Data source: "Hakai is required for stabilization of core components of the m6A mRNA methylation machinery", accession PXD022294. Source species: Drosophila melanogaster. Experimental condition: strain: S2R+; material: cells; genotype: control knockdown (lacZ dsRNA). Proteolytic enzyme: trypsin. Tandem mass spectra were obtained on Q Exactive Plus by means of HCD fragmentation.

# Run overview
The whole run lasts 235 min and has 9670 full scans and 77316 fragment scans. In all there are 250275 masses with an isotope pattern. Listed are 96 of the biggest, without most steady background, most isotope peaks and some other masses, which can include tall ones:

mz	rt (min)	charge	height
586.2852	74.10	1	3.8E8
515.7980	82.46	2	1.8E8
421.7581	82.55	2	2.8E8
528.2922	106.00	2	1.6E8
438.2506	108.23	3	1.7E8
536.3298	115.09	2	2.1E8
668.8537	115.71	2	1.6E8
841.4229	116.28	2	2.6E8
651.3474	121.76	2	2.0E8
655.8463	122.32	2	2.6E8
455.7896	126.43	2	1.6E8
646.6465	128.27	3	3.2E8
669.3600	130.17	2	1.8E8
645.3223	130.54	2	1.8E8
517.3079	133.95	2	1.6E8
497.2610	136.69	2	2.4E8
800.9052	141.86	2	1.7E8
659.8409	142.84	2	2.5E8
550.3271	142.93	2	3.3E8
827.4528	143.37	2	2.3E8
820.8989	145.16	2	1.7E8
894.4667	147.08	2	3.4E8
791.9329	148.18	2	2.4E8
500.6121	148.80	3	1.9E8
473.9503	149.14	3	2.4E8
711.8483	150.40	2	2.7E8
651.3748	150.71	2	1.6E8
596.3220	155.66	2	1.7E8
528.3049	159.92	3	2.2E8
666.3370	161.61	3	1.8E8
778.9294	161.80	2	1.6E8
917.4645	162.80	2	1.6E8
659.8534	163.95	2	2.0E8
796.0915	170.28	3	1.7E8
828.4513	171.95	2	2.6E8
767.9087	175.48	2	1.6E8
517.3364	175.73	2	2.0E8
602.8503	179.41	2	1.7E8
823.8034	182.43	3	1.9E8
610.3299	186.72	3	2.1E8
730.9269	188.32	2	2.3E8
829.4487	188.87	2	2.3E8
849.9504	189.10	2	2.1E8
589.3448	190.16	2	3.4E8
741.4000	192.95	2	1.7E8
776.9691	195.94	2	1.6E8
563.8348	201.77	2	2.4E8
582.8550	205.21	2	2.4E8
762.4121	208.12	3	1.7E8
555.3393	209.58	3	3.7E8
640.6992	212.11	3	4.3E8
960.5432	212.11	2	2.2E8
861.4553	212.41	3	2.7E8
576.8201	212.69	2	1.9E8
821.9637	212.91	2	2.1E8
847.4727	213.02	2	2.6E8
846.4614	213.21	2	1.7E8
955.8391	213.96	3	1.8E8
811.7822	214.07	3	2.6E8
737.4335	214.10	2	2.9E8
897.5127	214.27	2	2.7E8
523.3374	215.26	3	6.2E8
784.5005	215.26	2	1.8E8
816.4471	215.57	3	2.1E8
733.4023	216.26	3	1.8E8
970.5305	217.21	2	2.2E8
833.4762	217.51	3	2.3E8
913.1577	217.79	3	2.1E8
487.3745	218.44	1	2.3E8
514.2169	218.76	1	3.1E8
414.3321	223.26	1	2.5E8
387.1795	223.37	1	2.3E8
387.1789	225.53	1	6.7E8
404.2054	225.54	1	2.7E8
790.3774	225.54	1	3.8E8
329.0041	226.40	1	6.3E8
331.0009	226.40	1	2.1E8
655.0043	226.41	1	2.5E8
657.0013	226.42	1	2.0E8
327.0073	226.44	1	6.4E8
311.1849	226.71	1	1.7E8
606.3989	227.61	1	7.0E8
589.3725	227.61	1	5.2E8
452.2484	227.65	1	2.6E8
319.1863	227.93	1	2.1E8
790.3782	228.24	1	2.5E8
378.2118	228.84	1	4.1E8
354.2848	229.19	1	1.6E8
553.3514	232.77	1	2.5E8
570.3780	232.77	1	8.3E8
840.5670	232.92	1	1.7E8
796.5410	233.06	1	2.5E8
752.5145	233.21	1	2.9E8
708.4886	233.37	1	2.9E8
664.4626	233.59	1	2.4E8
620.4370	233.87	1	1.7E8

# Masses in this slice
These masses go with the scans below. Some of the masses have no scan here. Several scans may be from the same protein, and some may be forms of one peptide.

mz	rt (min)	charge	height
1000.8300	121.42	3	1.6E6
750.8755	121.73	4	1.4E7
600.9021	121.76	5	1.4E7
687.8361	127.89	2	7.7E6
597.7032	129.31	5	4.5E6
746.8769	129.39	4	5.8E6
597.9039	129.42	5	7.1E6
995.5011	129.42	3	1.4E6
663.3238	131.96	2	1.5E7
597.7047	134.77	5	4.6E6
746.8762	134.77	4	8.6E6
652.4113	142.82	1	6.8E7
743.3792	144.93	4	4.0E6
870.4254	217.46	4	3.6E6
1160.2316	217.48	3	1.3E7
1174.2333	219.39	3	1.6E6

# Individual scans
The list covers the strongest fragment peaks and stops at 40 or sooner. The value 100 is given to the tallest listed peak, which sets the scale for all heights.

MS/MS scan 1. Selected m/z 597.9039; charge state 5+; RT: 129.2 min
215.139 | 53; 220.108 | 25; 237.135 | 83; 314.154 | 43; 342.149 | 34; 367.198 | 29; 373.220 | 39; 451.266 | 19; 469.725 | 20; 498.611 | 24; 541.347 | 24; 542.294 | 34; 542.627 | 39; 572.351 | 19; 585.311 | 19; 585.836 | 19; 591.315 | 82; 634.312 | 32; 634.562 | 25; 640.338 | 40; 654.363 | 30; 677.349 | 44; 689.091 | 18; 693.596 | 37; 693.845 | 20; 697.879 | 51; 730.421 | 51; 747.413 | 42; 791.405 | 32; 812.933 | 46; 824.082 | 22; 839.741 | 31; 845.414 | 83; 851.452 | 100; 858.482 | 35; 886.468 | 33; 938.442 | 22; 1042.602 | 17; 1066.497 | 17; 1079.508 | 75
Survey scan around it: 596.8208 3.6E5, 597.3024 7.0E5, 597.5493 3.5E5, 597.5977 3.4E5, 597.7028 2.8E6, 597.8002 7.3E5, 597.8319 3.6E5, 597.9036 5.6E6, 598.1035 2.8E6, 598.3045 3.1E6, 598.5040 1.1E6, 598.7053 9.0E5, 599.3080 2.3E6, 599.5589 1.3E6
Fragment assignments: 373.220 is y3, 572.351 is y5, 730.421 is y7, 858.482 is y8, 1042.602 is y10, 585.836 is y11(2+), 654.363 is y12(2+), 697.879 is y13(2+), 747.413 is y14(2+), 498.611 is y14(3+), 812.933 is y15(2+), 542.294 is y15(3+), 886.468 is y16(2+), 591.315 is y16(3+), 640.338 is y17(3+), 845.414 is y22(3+), 215.139 is b2, 451.266 is b4, 791.405 is b7, 938.442 is b8, 469.725 is b8(2+), 1066.497 is b9, 237.135 is int(VH), 542.627 is y15(3+) isotope
Sequence: TIVHPNEM[Oxidation]QFFMVSHQAIQGTAKPTR with an M+1 precursor - very strong, 99%

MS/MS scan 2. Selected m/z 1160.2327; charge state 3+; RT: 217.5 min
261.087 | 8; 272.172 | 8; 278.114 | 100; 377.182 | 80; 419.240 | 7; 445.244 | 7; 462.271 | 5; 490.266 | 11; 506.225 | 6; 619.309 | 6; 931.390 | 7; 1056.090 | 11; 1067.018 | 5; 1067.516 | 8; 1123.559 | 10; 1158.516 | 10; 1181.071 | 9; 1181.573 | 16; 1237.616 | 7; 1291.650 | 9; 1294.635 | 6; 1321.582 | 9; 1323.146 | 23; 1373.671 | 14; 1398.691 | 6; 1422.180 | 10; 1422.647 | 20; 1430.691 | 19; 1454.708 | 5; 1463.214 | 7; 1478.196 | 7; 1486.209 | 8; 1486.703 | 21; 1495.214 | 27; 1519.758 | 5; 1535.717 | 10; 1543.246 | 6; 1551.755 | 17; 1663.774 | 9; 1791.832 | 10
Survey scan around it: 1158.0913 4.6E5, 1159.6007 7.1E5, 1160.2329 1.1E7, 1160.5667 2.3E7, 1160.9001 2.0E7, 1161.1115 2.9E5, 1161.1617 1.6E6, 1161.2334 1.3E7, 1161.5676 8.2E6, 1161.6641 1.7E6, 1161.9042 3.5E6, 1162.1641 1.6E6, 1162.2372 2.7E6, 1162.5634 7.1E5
Fragment assignments: 272.172 is y2, 419.240 is y3, 931.390 is y6, 1158.516 is y8, 1321.582 is y9, 1535.717 is y11, 1663.774 is y12, 1791.832 is y13, 1067.018 is y16(2+), 1123.559 is y17(2+), 1181.071 is y18(2+), 1237.616 is y19(2+), 1294.635 is y20(2+), 1323.146 is y21(2+), 1373.671 is y22(2+), 1430.691 is y23(2+), 1495.214 is y24(2+), 1551.755 is y25(2+), 278.114 is b2, 377.182 is b3, 490.266 is b4, 619.309 is b5, 1398.691 is y23-CH4SO(2+), 1422.180 is y23-NH3(2+), 1463.214 is y24-CH4SO(2+), 1486.209 is y24-H2O(2+), 1486.703 is y24-NH3(2+), 1519.758 is y25-CH4SO(2+), 1543.246 is y25-NH3(2+), 261.087 is b2-NH3, 462.271 is a4, 1067.516 is y16(2+) isotope, 1181.573 is y18(2+) isotope
Sequence: YNVIENTGNLDIDLLQQLTYNLC[Nethylmaleimide]HM[Oxidation]FPR - very strong, 99%

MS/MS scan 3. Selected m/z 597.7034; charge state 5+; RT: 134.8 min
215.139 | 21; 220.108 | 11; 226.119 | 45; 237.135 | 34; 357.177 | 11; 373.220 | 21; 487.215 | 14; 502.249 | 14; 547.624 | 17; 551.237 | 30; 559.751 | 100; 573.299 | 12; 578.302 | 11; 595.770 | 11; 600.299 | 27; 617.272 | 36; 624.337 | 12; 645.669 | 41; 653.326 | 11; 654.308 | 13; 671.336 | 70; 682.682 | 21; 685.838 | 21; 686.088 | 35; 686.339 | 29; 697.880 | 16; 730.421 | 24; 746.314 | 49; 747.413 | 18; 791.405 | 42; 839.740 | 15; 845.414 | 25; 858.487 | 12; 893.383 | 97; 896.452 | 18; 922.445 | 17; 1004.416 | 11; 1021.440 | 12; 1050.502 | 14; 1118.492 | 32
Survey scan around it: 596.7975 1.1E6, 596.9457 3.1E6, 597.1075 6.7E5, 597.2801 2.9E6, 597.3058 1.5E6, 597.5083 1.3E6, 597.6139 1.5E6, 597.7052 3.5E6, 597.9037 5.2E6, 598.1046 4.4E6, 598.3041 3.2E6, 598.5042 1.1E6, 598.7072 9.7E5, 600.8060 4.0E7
Fragment assignments: 373.220 is y3, 730.421 is y7, 858.487 is y8, 697.880 is y13(2+), 747.413 is y14(2+), 547.624 is y15(3+), 645.669 is y17(3+), 845.414 is y22(3+), 215.139 is b2, 791.405 is b7, 922.445 is b8, 1050.502 is b9
Sequence: TIVHPNEMQFFM[Oxidation]VSHQAIQGTAKPTR - strong, 90%

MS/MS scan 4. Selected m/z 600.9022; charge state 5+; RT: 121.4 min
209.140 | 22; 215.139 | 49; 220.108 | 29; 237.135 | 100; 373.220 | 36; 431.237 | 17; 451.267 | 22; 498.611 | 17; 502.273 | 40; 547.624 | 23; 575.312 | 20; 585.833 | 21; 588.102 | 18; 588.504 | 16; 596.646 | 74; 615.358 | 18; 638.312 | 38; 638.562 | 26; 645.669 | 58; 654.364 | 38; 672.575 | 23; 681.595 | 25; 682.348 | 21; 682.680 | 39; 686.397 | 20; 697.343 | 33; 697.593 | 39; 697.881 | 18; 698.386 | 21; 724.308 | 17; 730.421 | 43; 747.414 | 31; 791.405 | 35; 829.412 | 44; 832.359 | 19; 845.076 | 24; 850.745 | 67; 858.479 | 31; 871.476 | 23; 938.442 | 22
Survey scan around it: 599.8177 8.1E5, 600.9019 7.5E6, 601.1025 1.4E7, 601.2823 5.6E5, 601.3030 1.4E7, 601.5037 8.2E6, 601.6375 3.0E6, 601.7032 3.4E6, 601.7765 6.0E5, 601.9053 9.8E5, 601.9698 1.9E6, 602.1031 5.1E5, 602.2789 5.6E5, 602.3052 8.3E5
Compared with scan 3, this peptide measures about 15.99 Da heavier. The peaks in common include scan 3's b7, y3, y7, y8, y13(2+), y14(2+), y15(3+) and y17(3+). Shifted by that mass, divided by the ion's charge: scan 3's b8 to 938.442, y22(3+) to 850.745.
Fragment assignments: 373.220 is y3, 730.421 is y7, 858.479 is y8, 585.833 is y11(2+), 654.364 is y12(2+), 697.881 is y13(2+), 747.414 is y14(2+), 498.611 is y14(3+), 547.624 is y15(3+), 596.646 is y16(3+), 645.669 is y17(3+), 850.745 is y22(3+), 215.139 is b2, 451.267 is b4, 791.405 is b7, 938.442 is b8, 588.102 is parent-CH4SO(5+), 209.140 is int(VH-CO), 237.135 is int(VH), 698.386 is y13(2+) isotope
Sequence: TIVHPNEM[Oxidation]QFFM[Oxidation]VSHQAIQGTAKPTR - very strong, 99%
Probable second peptide in the scan: SHYTASNAVNAALAAANR, charge 3, m/z 601.30; its peaks: 431.237 is y4, 502.273 is y5, 615.358 is y6, 686.397 is y7, 832.359 is b8, 871.476 is y9

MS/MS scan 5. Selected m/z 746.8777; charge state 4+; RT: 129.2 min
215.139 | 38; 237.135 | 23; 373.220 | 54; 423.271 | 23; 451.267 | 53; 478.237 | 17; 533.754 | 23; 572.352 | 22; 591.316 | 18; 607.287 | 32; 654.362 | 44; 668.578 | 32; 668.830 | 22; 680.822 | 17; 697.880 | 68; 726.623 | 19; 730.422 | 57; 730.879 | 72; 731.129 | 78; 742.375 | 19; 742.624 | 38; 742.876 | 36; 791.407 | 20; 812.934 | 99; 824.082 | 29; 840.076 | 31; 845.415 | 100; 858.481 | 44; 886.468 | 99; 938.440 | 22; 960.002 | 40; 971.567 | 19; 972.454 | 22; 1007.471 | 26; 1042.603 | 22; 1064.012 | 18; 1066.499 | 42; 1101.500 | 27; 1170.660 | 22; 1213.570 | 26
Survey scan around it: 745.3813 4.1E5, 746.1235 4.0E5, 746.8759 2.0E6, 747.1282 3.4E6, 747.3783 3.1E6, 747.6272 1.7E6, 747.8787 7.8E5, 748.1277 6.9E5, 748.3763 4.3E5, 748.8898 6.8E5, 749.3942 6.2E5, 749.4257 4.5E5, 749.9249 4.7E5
The same neutral mass as scan 3, at another charge, but 6 min earlier. A modification may sit on another residue here, which would move the fragments between the two sites. The peaks in common include that scan's b2, b7, y3, y7, y8, y13(2+) and y22(3+).
Fragment assignments: 373.220 is y3, 572.352 is y5, 730.422 is y7, 858.481 is y8, 971.567 is y9, 1042.603 is y10, 1170.660 is y11, 654.362 is y12(2+), 697.880 is y13(2+), 812.934 is y15(2+), 886.468 is y16(2+), 591.316 is y16(3+), 960.002 is y17(2+), 845.415 is y22(3+), 668.578 is y23(4+), 215.139 is b2, 451.267 is b4, 791.407 is b7, 938.440 is b8, 1066.499 is b9, 533.754 is b9(2+), 1213.570 is b10, 607.287 is b10(2+), 680.822 is b11(2+), 1007.471 is b17(2+), 1064.012 is b18(2+), 423.271 is a4, 730.879 is parent-CH4SO(4+), 742.375 is parent-H2O(4+), 742.624 is parent-NH3(4+), 237.135 is int(VH), 668.830 is y23(4+) isotope, 731.129 is parent-CH4SO(4+) isotope, 742.876 is parent-NH3(4+) isotope
Sequence: TIVHPNEM[Oxidation]QFFMVSHQAIQGTAKPTR - very strong, 99%

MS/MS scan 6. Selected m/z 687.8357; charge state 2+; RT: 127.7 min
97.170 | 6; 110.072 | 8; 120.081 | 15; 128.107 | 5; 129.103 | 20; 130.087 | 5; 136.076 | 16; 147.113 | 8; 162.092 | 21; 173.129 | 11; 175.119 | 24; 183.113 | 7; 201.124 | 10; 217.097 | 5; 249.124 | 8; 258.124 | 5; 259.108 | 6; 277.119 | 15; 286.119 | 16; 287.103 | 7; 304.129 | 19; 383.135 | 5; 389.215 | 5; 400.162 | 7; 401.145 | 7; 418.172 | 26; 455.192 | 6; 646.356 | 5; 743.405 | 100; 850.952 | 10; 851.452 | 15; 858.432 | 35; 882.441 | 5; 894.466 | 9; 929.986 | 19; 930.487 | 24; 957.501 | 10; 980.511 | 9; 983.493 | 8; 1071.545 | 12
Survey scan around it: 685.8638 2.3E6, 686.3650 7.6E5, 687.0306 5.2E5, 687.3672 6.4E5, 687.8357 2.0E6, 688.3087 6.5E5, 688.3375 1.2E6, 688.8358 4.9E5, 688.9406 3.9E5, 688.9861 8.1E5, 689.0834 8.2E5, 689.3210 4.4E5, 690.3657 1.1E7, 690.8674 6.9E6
Fragment assignments: 175.119 is y1, 389.215 is y3, 646.356 is y6, 743.405 is y7, 858.432 is y8, 957.501 is y9, 1071.545 is y10, 304.129 is b2, 418.172 is b3, 286.119 is b2-H2O, 287.103 is b2-NH3, 400.162 is b3-H2O, 401.145 is b3-NH3, 162.092 is a1, 173.129 is int(TV-CO), 183.113 is int(TV-H2O), 201.124 is int(TV), 120.081 is F immonium
Sequence: [Acetyl]-FNNVDPGTVVDR - moderate, 65%

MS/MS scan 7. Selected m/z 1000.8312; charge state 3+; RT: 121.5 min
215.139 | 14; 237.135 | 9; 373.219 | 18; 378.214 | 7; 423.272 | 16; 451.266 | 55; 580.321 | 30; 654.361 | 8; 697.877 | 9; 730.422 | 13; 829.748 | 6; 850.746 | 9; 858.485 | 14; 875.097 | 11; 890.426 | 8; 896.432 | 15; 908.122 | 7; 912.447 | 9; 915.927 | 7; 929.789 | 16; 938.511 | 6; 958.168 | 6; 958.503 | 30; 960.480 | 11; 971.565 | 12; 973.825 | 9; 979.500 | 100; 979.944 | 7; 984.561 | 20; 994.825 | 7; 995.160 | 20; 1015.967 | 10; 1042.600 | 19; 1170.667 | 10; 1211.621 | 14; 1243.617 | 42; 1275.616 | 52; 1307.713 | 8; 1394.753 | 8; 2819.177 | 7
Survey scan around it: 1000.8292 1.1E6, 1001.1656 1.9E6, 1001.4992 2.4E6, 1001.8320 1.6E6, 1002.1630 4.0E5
The same neutral mass as scan 4, in a different charge state and at about the same time. The peaks in common include that scan's b2, b4, y3, y7, y8, y12(2+) and y13(2+).
Fragment assignments: 373.219 is y3, 730.422 is y7, 858.485 is y8, 971.565 is y9, 1042.600 is y10, 1170.667 is y11, 1307.713 is y12, 654.361 is y12(2+), 1394.753 is y13, 697.877 is y13(2+), 1275.616 is y22(2+), 896.432 is y23(3+), 215.139 is b2, 451.266 is b4, 915.927 is b15(2+), 979.944 is b16(2+), 1243.617 is y22-CH4SO(2+), 423.272 is a4, 979.500 is parent-CH4SO(3+), 994.825 is parent-H2O(3+), 995.160 is parent-NH3(3+), 237.135 is int(VH)
Sequence: TIVHPNEM[Oxidation]QFFM[Oxidation]VSHQAIQGTAKPTR - strong, 90%

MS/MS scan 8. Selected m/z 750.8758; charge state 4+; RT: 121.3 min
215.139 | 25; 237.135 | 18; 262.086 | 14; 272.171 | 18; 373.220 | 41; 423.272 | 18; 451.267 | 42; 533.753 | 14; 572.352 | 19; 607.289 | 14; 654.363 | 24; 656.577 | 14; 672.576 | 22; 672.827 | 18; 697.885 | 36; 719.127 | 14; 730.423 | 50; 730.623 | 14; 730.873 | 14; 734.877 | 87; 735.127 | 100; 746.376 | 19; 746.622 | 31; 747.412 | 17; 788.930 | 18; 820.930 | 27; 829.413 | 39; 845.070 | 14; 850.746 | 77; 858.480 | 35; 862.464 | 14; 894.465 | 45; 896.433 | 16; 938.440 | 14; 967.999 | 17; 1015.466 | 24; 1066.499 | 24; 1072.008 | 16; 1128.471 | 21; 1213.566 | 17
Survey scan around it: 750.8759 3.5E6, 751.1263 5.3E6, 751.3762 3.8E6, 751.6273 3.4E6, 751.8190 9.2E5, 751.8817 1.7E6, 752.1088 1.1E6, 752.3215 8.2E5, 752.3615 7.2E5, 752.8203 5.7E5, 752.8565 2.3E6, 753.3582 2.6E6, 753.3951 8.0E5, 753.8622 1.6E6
The same neutral mass as scan 4, in a different charge state and at about the same time. Shared peaks include that scan's b8, y3, y7, y8, y12(2+), y13(2+), y14(2+) and y22(3+).
Fragment assignments: 373.220 is y3, 572.352 is y5, 730.423 is y7, 858.480 is y8, 654.363 is y12(2+), 697.885 is y13(2+), 747.412 is y14(2+), 820.930 is y15(2+), 894.465 is y16(2+), 967.999 is y17(2+), 850.746 is y22(3+), 896.433 is y23(3+), 672.576 is y23(4+), 215.139 is b2, 451.267 is b4, 938.440 is b8, 1066.499 is b9, 533.753 is b9(2+), 1213.566 is b10, 607.289 is b10(2+), 1015.466 is b17(2+), 1072.008 is b18(2+), 788.930 is y15-CH4SO(2+), 862.464 is y16-CH4SO(2+), 423.272 is a4, 734.877 is parent-CH4SO(4+), 746.376 is parent-H2O(4+), 746.622 is parent-NH3(4+), 237.135 is int(VH), 672.827 is y23(4+) isotope, 735.127 is parent-CH4SO(4+) isotope
Sequence: TIVHPNEM[Oxidation]QFFM[Oxidation]VSHQAIQGTAKPTR - very strong, 99%

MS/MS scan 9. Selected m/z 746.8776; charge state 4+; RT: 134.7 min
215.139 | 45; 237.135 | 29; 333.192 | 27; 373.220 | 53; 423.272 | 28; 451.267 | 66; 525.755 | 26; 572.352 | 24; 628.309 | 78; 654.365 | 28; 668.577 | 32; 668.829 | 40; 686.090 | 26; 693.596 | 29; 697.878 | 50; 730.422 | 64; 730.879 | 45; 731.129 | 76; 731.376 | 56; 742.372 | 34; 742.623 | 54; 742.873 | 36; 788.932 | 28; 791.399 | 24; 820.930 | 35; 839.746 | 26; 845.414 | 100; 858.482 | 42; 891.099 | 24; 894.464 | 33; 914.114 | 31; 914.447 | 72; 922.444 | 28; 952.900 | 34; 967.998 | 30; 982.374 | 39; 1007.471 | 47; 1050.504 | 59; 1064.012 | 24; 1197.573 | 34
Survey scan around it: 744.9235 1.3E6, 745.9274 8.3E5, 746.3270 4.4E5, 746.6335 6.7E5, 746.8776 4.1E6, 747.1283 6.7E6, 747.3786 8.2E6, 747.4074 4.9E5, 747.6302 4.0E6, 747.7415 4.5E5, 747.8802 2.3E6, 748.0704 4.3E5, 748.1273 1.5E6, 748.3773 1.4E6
Same precursor as scan 5, but 6 min later. A modification may sit on another residue here, which would move the fragments between the two sites. Recurring here: that scan's y3, y5, y7, y8, y12(2+), y13(2+), y22(3+) and y23(4+).
Fragment assignments: 373.220 is y3, 572.352 is y5, 730.422 is y7, 858.482 is y8, 654.365 is y12(2+), 697.878 is y13(2+), 820.930 is y15(2+), 894.464 is y16(2+), 967.998 is y17(2+), 845.414 is y22(3+), 891.099 is y23(3+), 668.577 is y23(4+), 215.139 is b2, 451.267 is b4, 791.399 is b7, 922.444 is b8, 1050.504 is b9, 525.755 is b9(2+), 1197.573 is b10, 1007.471 is b17(2+), 1064.012 is b18(2+), 788.932 is y15-CH4SO(2+), 423.272 is a4, 730.879 is parent-CH4SO(4+), 742.372 is parent-H2O(4+), 742.623 is parent-NH3(4+), 237.135 is int(VH), 668.829 is y23(4+) isotope, 731.129 is parent-CH4SO(4+) isotope, 731.376 is parent-CH4SO(4+) 2nd isotope, 742.873 is parent-NH3(4+) isotope
Sequence: TIVHPNEMQFFM[Oxidation]VSHQAIQGTAKPTR - very strong, 99%

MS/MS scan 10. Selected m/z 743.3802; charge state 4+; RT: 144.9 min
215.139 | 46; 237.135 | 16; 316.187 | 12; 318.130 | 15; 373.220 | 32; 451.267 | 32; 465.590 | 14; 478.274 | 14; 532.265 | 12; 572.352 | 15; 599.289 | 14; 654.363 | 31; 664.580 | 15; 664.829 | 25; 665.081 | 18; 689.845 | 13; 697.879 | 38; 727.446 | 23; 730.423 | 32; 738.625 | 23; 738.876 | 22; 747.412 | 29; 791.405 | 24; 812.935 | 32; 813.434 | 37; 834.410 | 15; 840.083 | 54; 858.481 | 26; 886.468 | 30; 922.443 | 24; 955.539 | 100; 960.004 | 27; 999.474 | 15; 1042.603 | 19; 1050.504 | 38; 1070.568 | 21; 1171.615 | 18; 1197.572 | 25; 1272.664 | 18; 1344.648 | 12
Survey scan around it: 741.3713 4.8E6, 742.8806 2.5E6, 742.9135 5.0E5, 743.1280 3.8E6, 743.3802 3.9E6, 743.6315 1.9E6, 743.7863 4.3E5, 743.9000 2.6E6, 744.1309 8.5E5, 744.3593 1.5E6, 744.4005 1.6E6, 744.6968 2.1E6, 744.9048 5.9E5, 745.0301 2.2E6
Fragment assignments: 373.220 is y3, 572.352 is y5, 730.423 is y7, 858.481 is y8, 1042.603 is y10, 654.363 is y12(2+), 697.879 is y13(2+), 465.590 is y13(3+), 747.412 is y14(2+), 812.935 is y15(2+), 886.468 is y16(2+), 960.004 is y17(2+), 840.083 is y22(3+), 664.580 is y23(4+), 215.139 is b2, 451.267 is b4, 791.405 is b7, 922.443 is b8, 1050.504 is b9, 1197.572 is b10, 599.289 is b10(2+), 1344.648 is b11, 999.474 is b17(2+), 738.625 is parent-NH3(4+), 237.135 is int(VH), 664.829 is y23(4+) isotope, 665.081 is y23(4+) 2nd isotope, 738.876 is parent-NH3(4+) isotope, 813.434 is y15(2+) isotope
Sequence: TIVHPNEMQFFMVSHQAIQGTAKPTR with an M+2 precursor - very strong, 99%

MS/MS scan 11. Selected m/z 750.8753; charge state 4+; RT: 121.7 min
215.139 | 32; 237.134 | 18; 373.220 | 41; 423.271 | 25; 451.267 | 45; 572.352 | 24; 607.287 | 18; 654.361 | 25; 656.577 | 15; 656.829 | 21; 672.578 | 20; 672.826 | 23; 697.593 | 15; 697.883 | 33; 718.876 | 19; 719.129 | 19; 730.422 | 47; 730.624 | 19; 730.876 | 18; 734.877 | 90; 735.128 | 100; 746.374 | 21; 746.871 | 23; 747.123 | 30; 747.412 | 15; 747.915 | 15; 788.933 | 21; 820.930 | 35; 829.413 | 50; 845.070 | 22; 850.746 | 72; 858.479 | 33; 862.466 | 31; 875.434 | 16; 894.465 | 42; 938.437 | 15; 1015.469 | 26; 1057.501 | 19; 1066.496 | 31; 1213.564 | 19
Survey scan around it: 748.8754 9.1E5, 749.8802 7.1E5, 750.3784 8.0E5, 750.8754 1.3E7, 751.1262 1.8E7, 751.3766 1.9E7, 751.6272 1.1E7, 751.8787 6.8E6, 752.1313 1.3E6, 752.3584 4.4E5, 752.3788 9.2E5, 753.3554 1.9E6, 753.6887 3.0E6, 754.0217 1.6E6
The same neutral mass as scan 7, at another charge and at about the same time. Shared peaks include scan 7's b2, b4, y3, y7, y8, y12(2+) and y13(2+).
Fragment assignments: 373.220 is y3, 572.352 is y5, 730.422 is y7, 858.479 is y8, 654.361 is y12(2+), 697.883 is y13(2+), 747.412 is y14(2+), 820.930 is y15(2+), 894.465 is y16(2+), 850.746 is y22(3+), 672.578 is y23(4+), 215.139 is b2, 451.267 is b4, 938.437 is b8, 1066.496 is b9, 1213.564 is b10, 607.287 is b10(2+), 1015.469 is b17(2+), 788.933 is y15-CH4SO(2+), 862.466 is y16-CH4SO(2+), 423.271 is a4, 734.877 is parent-CH4SO(4+), 746.374 is parent-H2O(4+), 237.134 is int(VH), 672.826 is y23(4+) isotope, 735.128 is parent-CH4SO(4+) isotope, 747.915 is y14(2+) isotope
Sequence: TIVHPNEM[Oxidation]QFFM[Oxidation]VSHQAIQGTAKPTR - very strong, 99%

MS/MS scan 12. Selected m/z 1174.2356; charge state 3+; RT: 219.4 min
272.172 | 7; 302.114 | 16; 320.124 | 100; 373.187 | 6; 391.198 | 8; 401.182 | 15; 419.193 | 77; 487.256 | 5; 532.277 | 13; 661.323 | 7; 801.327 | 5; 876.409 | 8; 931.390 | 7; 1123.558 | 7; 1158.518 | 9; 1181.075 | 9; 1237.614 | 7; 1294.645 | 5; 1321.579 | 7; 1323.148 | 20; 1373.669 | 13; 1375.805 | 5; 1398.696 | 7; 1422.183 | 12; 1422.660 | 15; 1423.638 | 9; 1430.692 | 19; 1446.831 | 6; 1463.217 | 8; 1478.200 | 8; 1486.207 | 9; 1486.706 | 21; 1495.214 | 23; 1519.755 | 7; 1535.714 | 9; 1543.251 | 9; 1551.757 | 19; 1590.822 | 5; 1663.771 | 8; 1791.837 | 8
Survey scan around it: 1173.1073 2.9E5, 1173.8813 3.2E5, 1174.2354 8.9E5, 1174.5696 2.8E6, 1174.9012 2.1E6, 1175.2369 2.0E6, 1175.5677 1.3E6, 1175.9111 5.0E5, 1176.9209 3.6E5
Relative to scan 2, this peptide measures about 42.01 Da heavier. Recurring here: that scan's y17(2+), y18(2+), y19(2+), y20(2+), y21(2+), y22(2+), y23(2+) and y24(2+). Shifted by that mass: that scan's b2 to 320.124, b3 to 419.193, b4 to 532.277, b5 to 661.323.
Fragment assignments: 272.172 is y2, 931.390 is y6, 1158.518 is y8, 1321.579 is y9, 1535.714 is y11, 1663.771 is y12, 1791.837 is y13, 1123.558 is y17(2+), 1181.075 is y18(2+), 1237.614 is y19(2+), 1294.645 is y20(2+), 1323.148 is y21(2+), 1373.669 is y22(2+), 1430.692 is y23(2+), 1495.214 is y24(2+), 320.124 is b2, 419.193 is b3, 532.277 is b4, 661.323 is b5, 876.409 is b7, 1398.696 is y23-CH4SO(2+), 1422.183 is y23-NH3(2+), 1463.217 is y24-CH4SO(2+), 1486.207 is y24-H2O(2+), 1486.706 is y24-NH3(2+), 1543.251 is y25-NH3(2+), 302.114 is b2-H2O, 401.182 is b3-H2O, 391.198 is a3
Sequence: [Acetyl]-YNVIENTGNLDIDLLQQLTYNLC[Nethylmaleimide]HM[Oxidation]FPR - strong, 85%

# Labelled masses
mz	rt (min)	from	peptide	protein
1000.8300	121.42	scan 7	TIVHPNEM[Oxidation]QFFM[Oxidation]VSHQAIQGTAKPTR	AGO2
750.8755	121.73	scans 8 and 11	TIVHPNEM[Oxidation]QFFM[Oxidation]VSHQAIQGTAKPTR	AGO2
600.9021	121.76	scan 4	TIVHPNEM[Oxidation]QFFM[Oxidation]VSHQAIQGTAKPTR	AGO2
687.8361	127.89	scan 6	[Acetyl]-FNNVDPGTVVDR (uncertain)	AGO2, if the peptide is right
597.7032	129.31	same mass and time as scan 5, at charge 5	TIVHPNEM[Oxidation]QFFMVSHQAIQGTAKPTR	AGO2
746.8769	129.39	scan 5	TIVHPNEM[Oxidation]QFFMVSHQAIQGTAKPTR	AGO2
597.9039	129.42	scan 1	TIVHPNEM[Oxidation]QFFMVSHQAIQGTAKPTR with an M+1 precursor	AGO2
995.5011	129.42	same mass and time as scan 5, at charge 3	TIVHPNEM[Oxidation]QFFMVSHQAIQGTAKPTR	AGO2
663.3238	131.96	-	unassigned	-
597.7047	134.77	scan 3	TIVHPNEMQFFM[Oxidation]VSHQAIQGTAKPTR	AGO2
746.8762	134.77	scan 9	TIVHPNEMQFFM[Oxidation]VSHQAIQGTAKPTR	AGO2
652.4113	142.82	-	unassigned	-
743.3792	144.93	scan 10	TIVHPNEMQFFMVSHQAIQGTAKPTR with an M+2 precursor	AGO2
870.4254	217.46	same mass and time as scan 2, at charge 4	YNVIENTGNLDIDLLQQLTYNLC[Nethylmaleimide]HM[Oxidation]FPR	AGO2
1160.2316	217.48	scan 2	YNVIENTGNLDIDLLQQLTYNLC[Nethylmaleimide]HM[Oxidation]FPR	AGO2
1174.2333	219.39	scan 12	[Acetyl]-YNVIENTGNLDIDLLQQLTYNLC[Nethylmaleimide]HM[Oxidation]FPR	AGO2

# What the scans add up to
- Scans 1, 2, 3, 4, 5, 7, 8, 9, 10, 11 and 12: 2 peptides of Protein argonaute-2 (AGO2, Q9VUQ5). These scans cover residues 1105-1158 of its 1214 residues. Scan 6 may belong here too.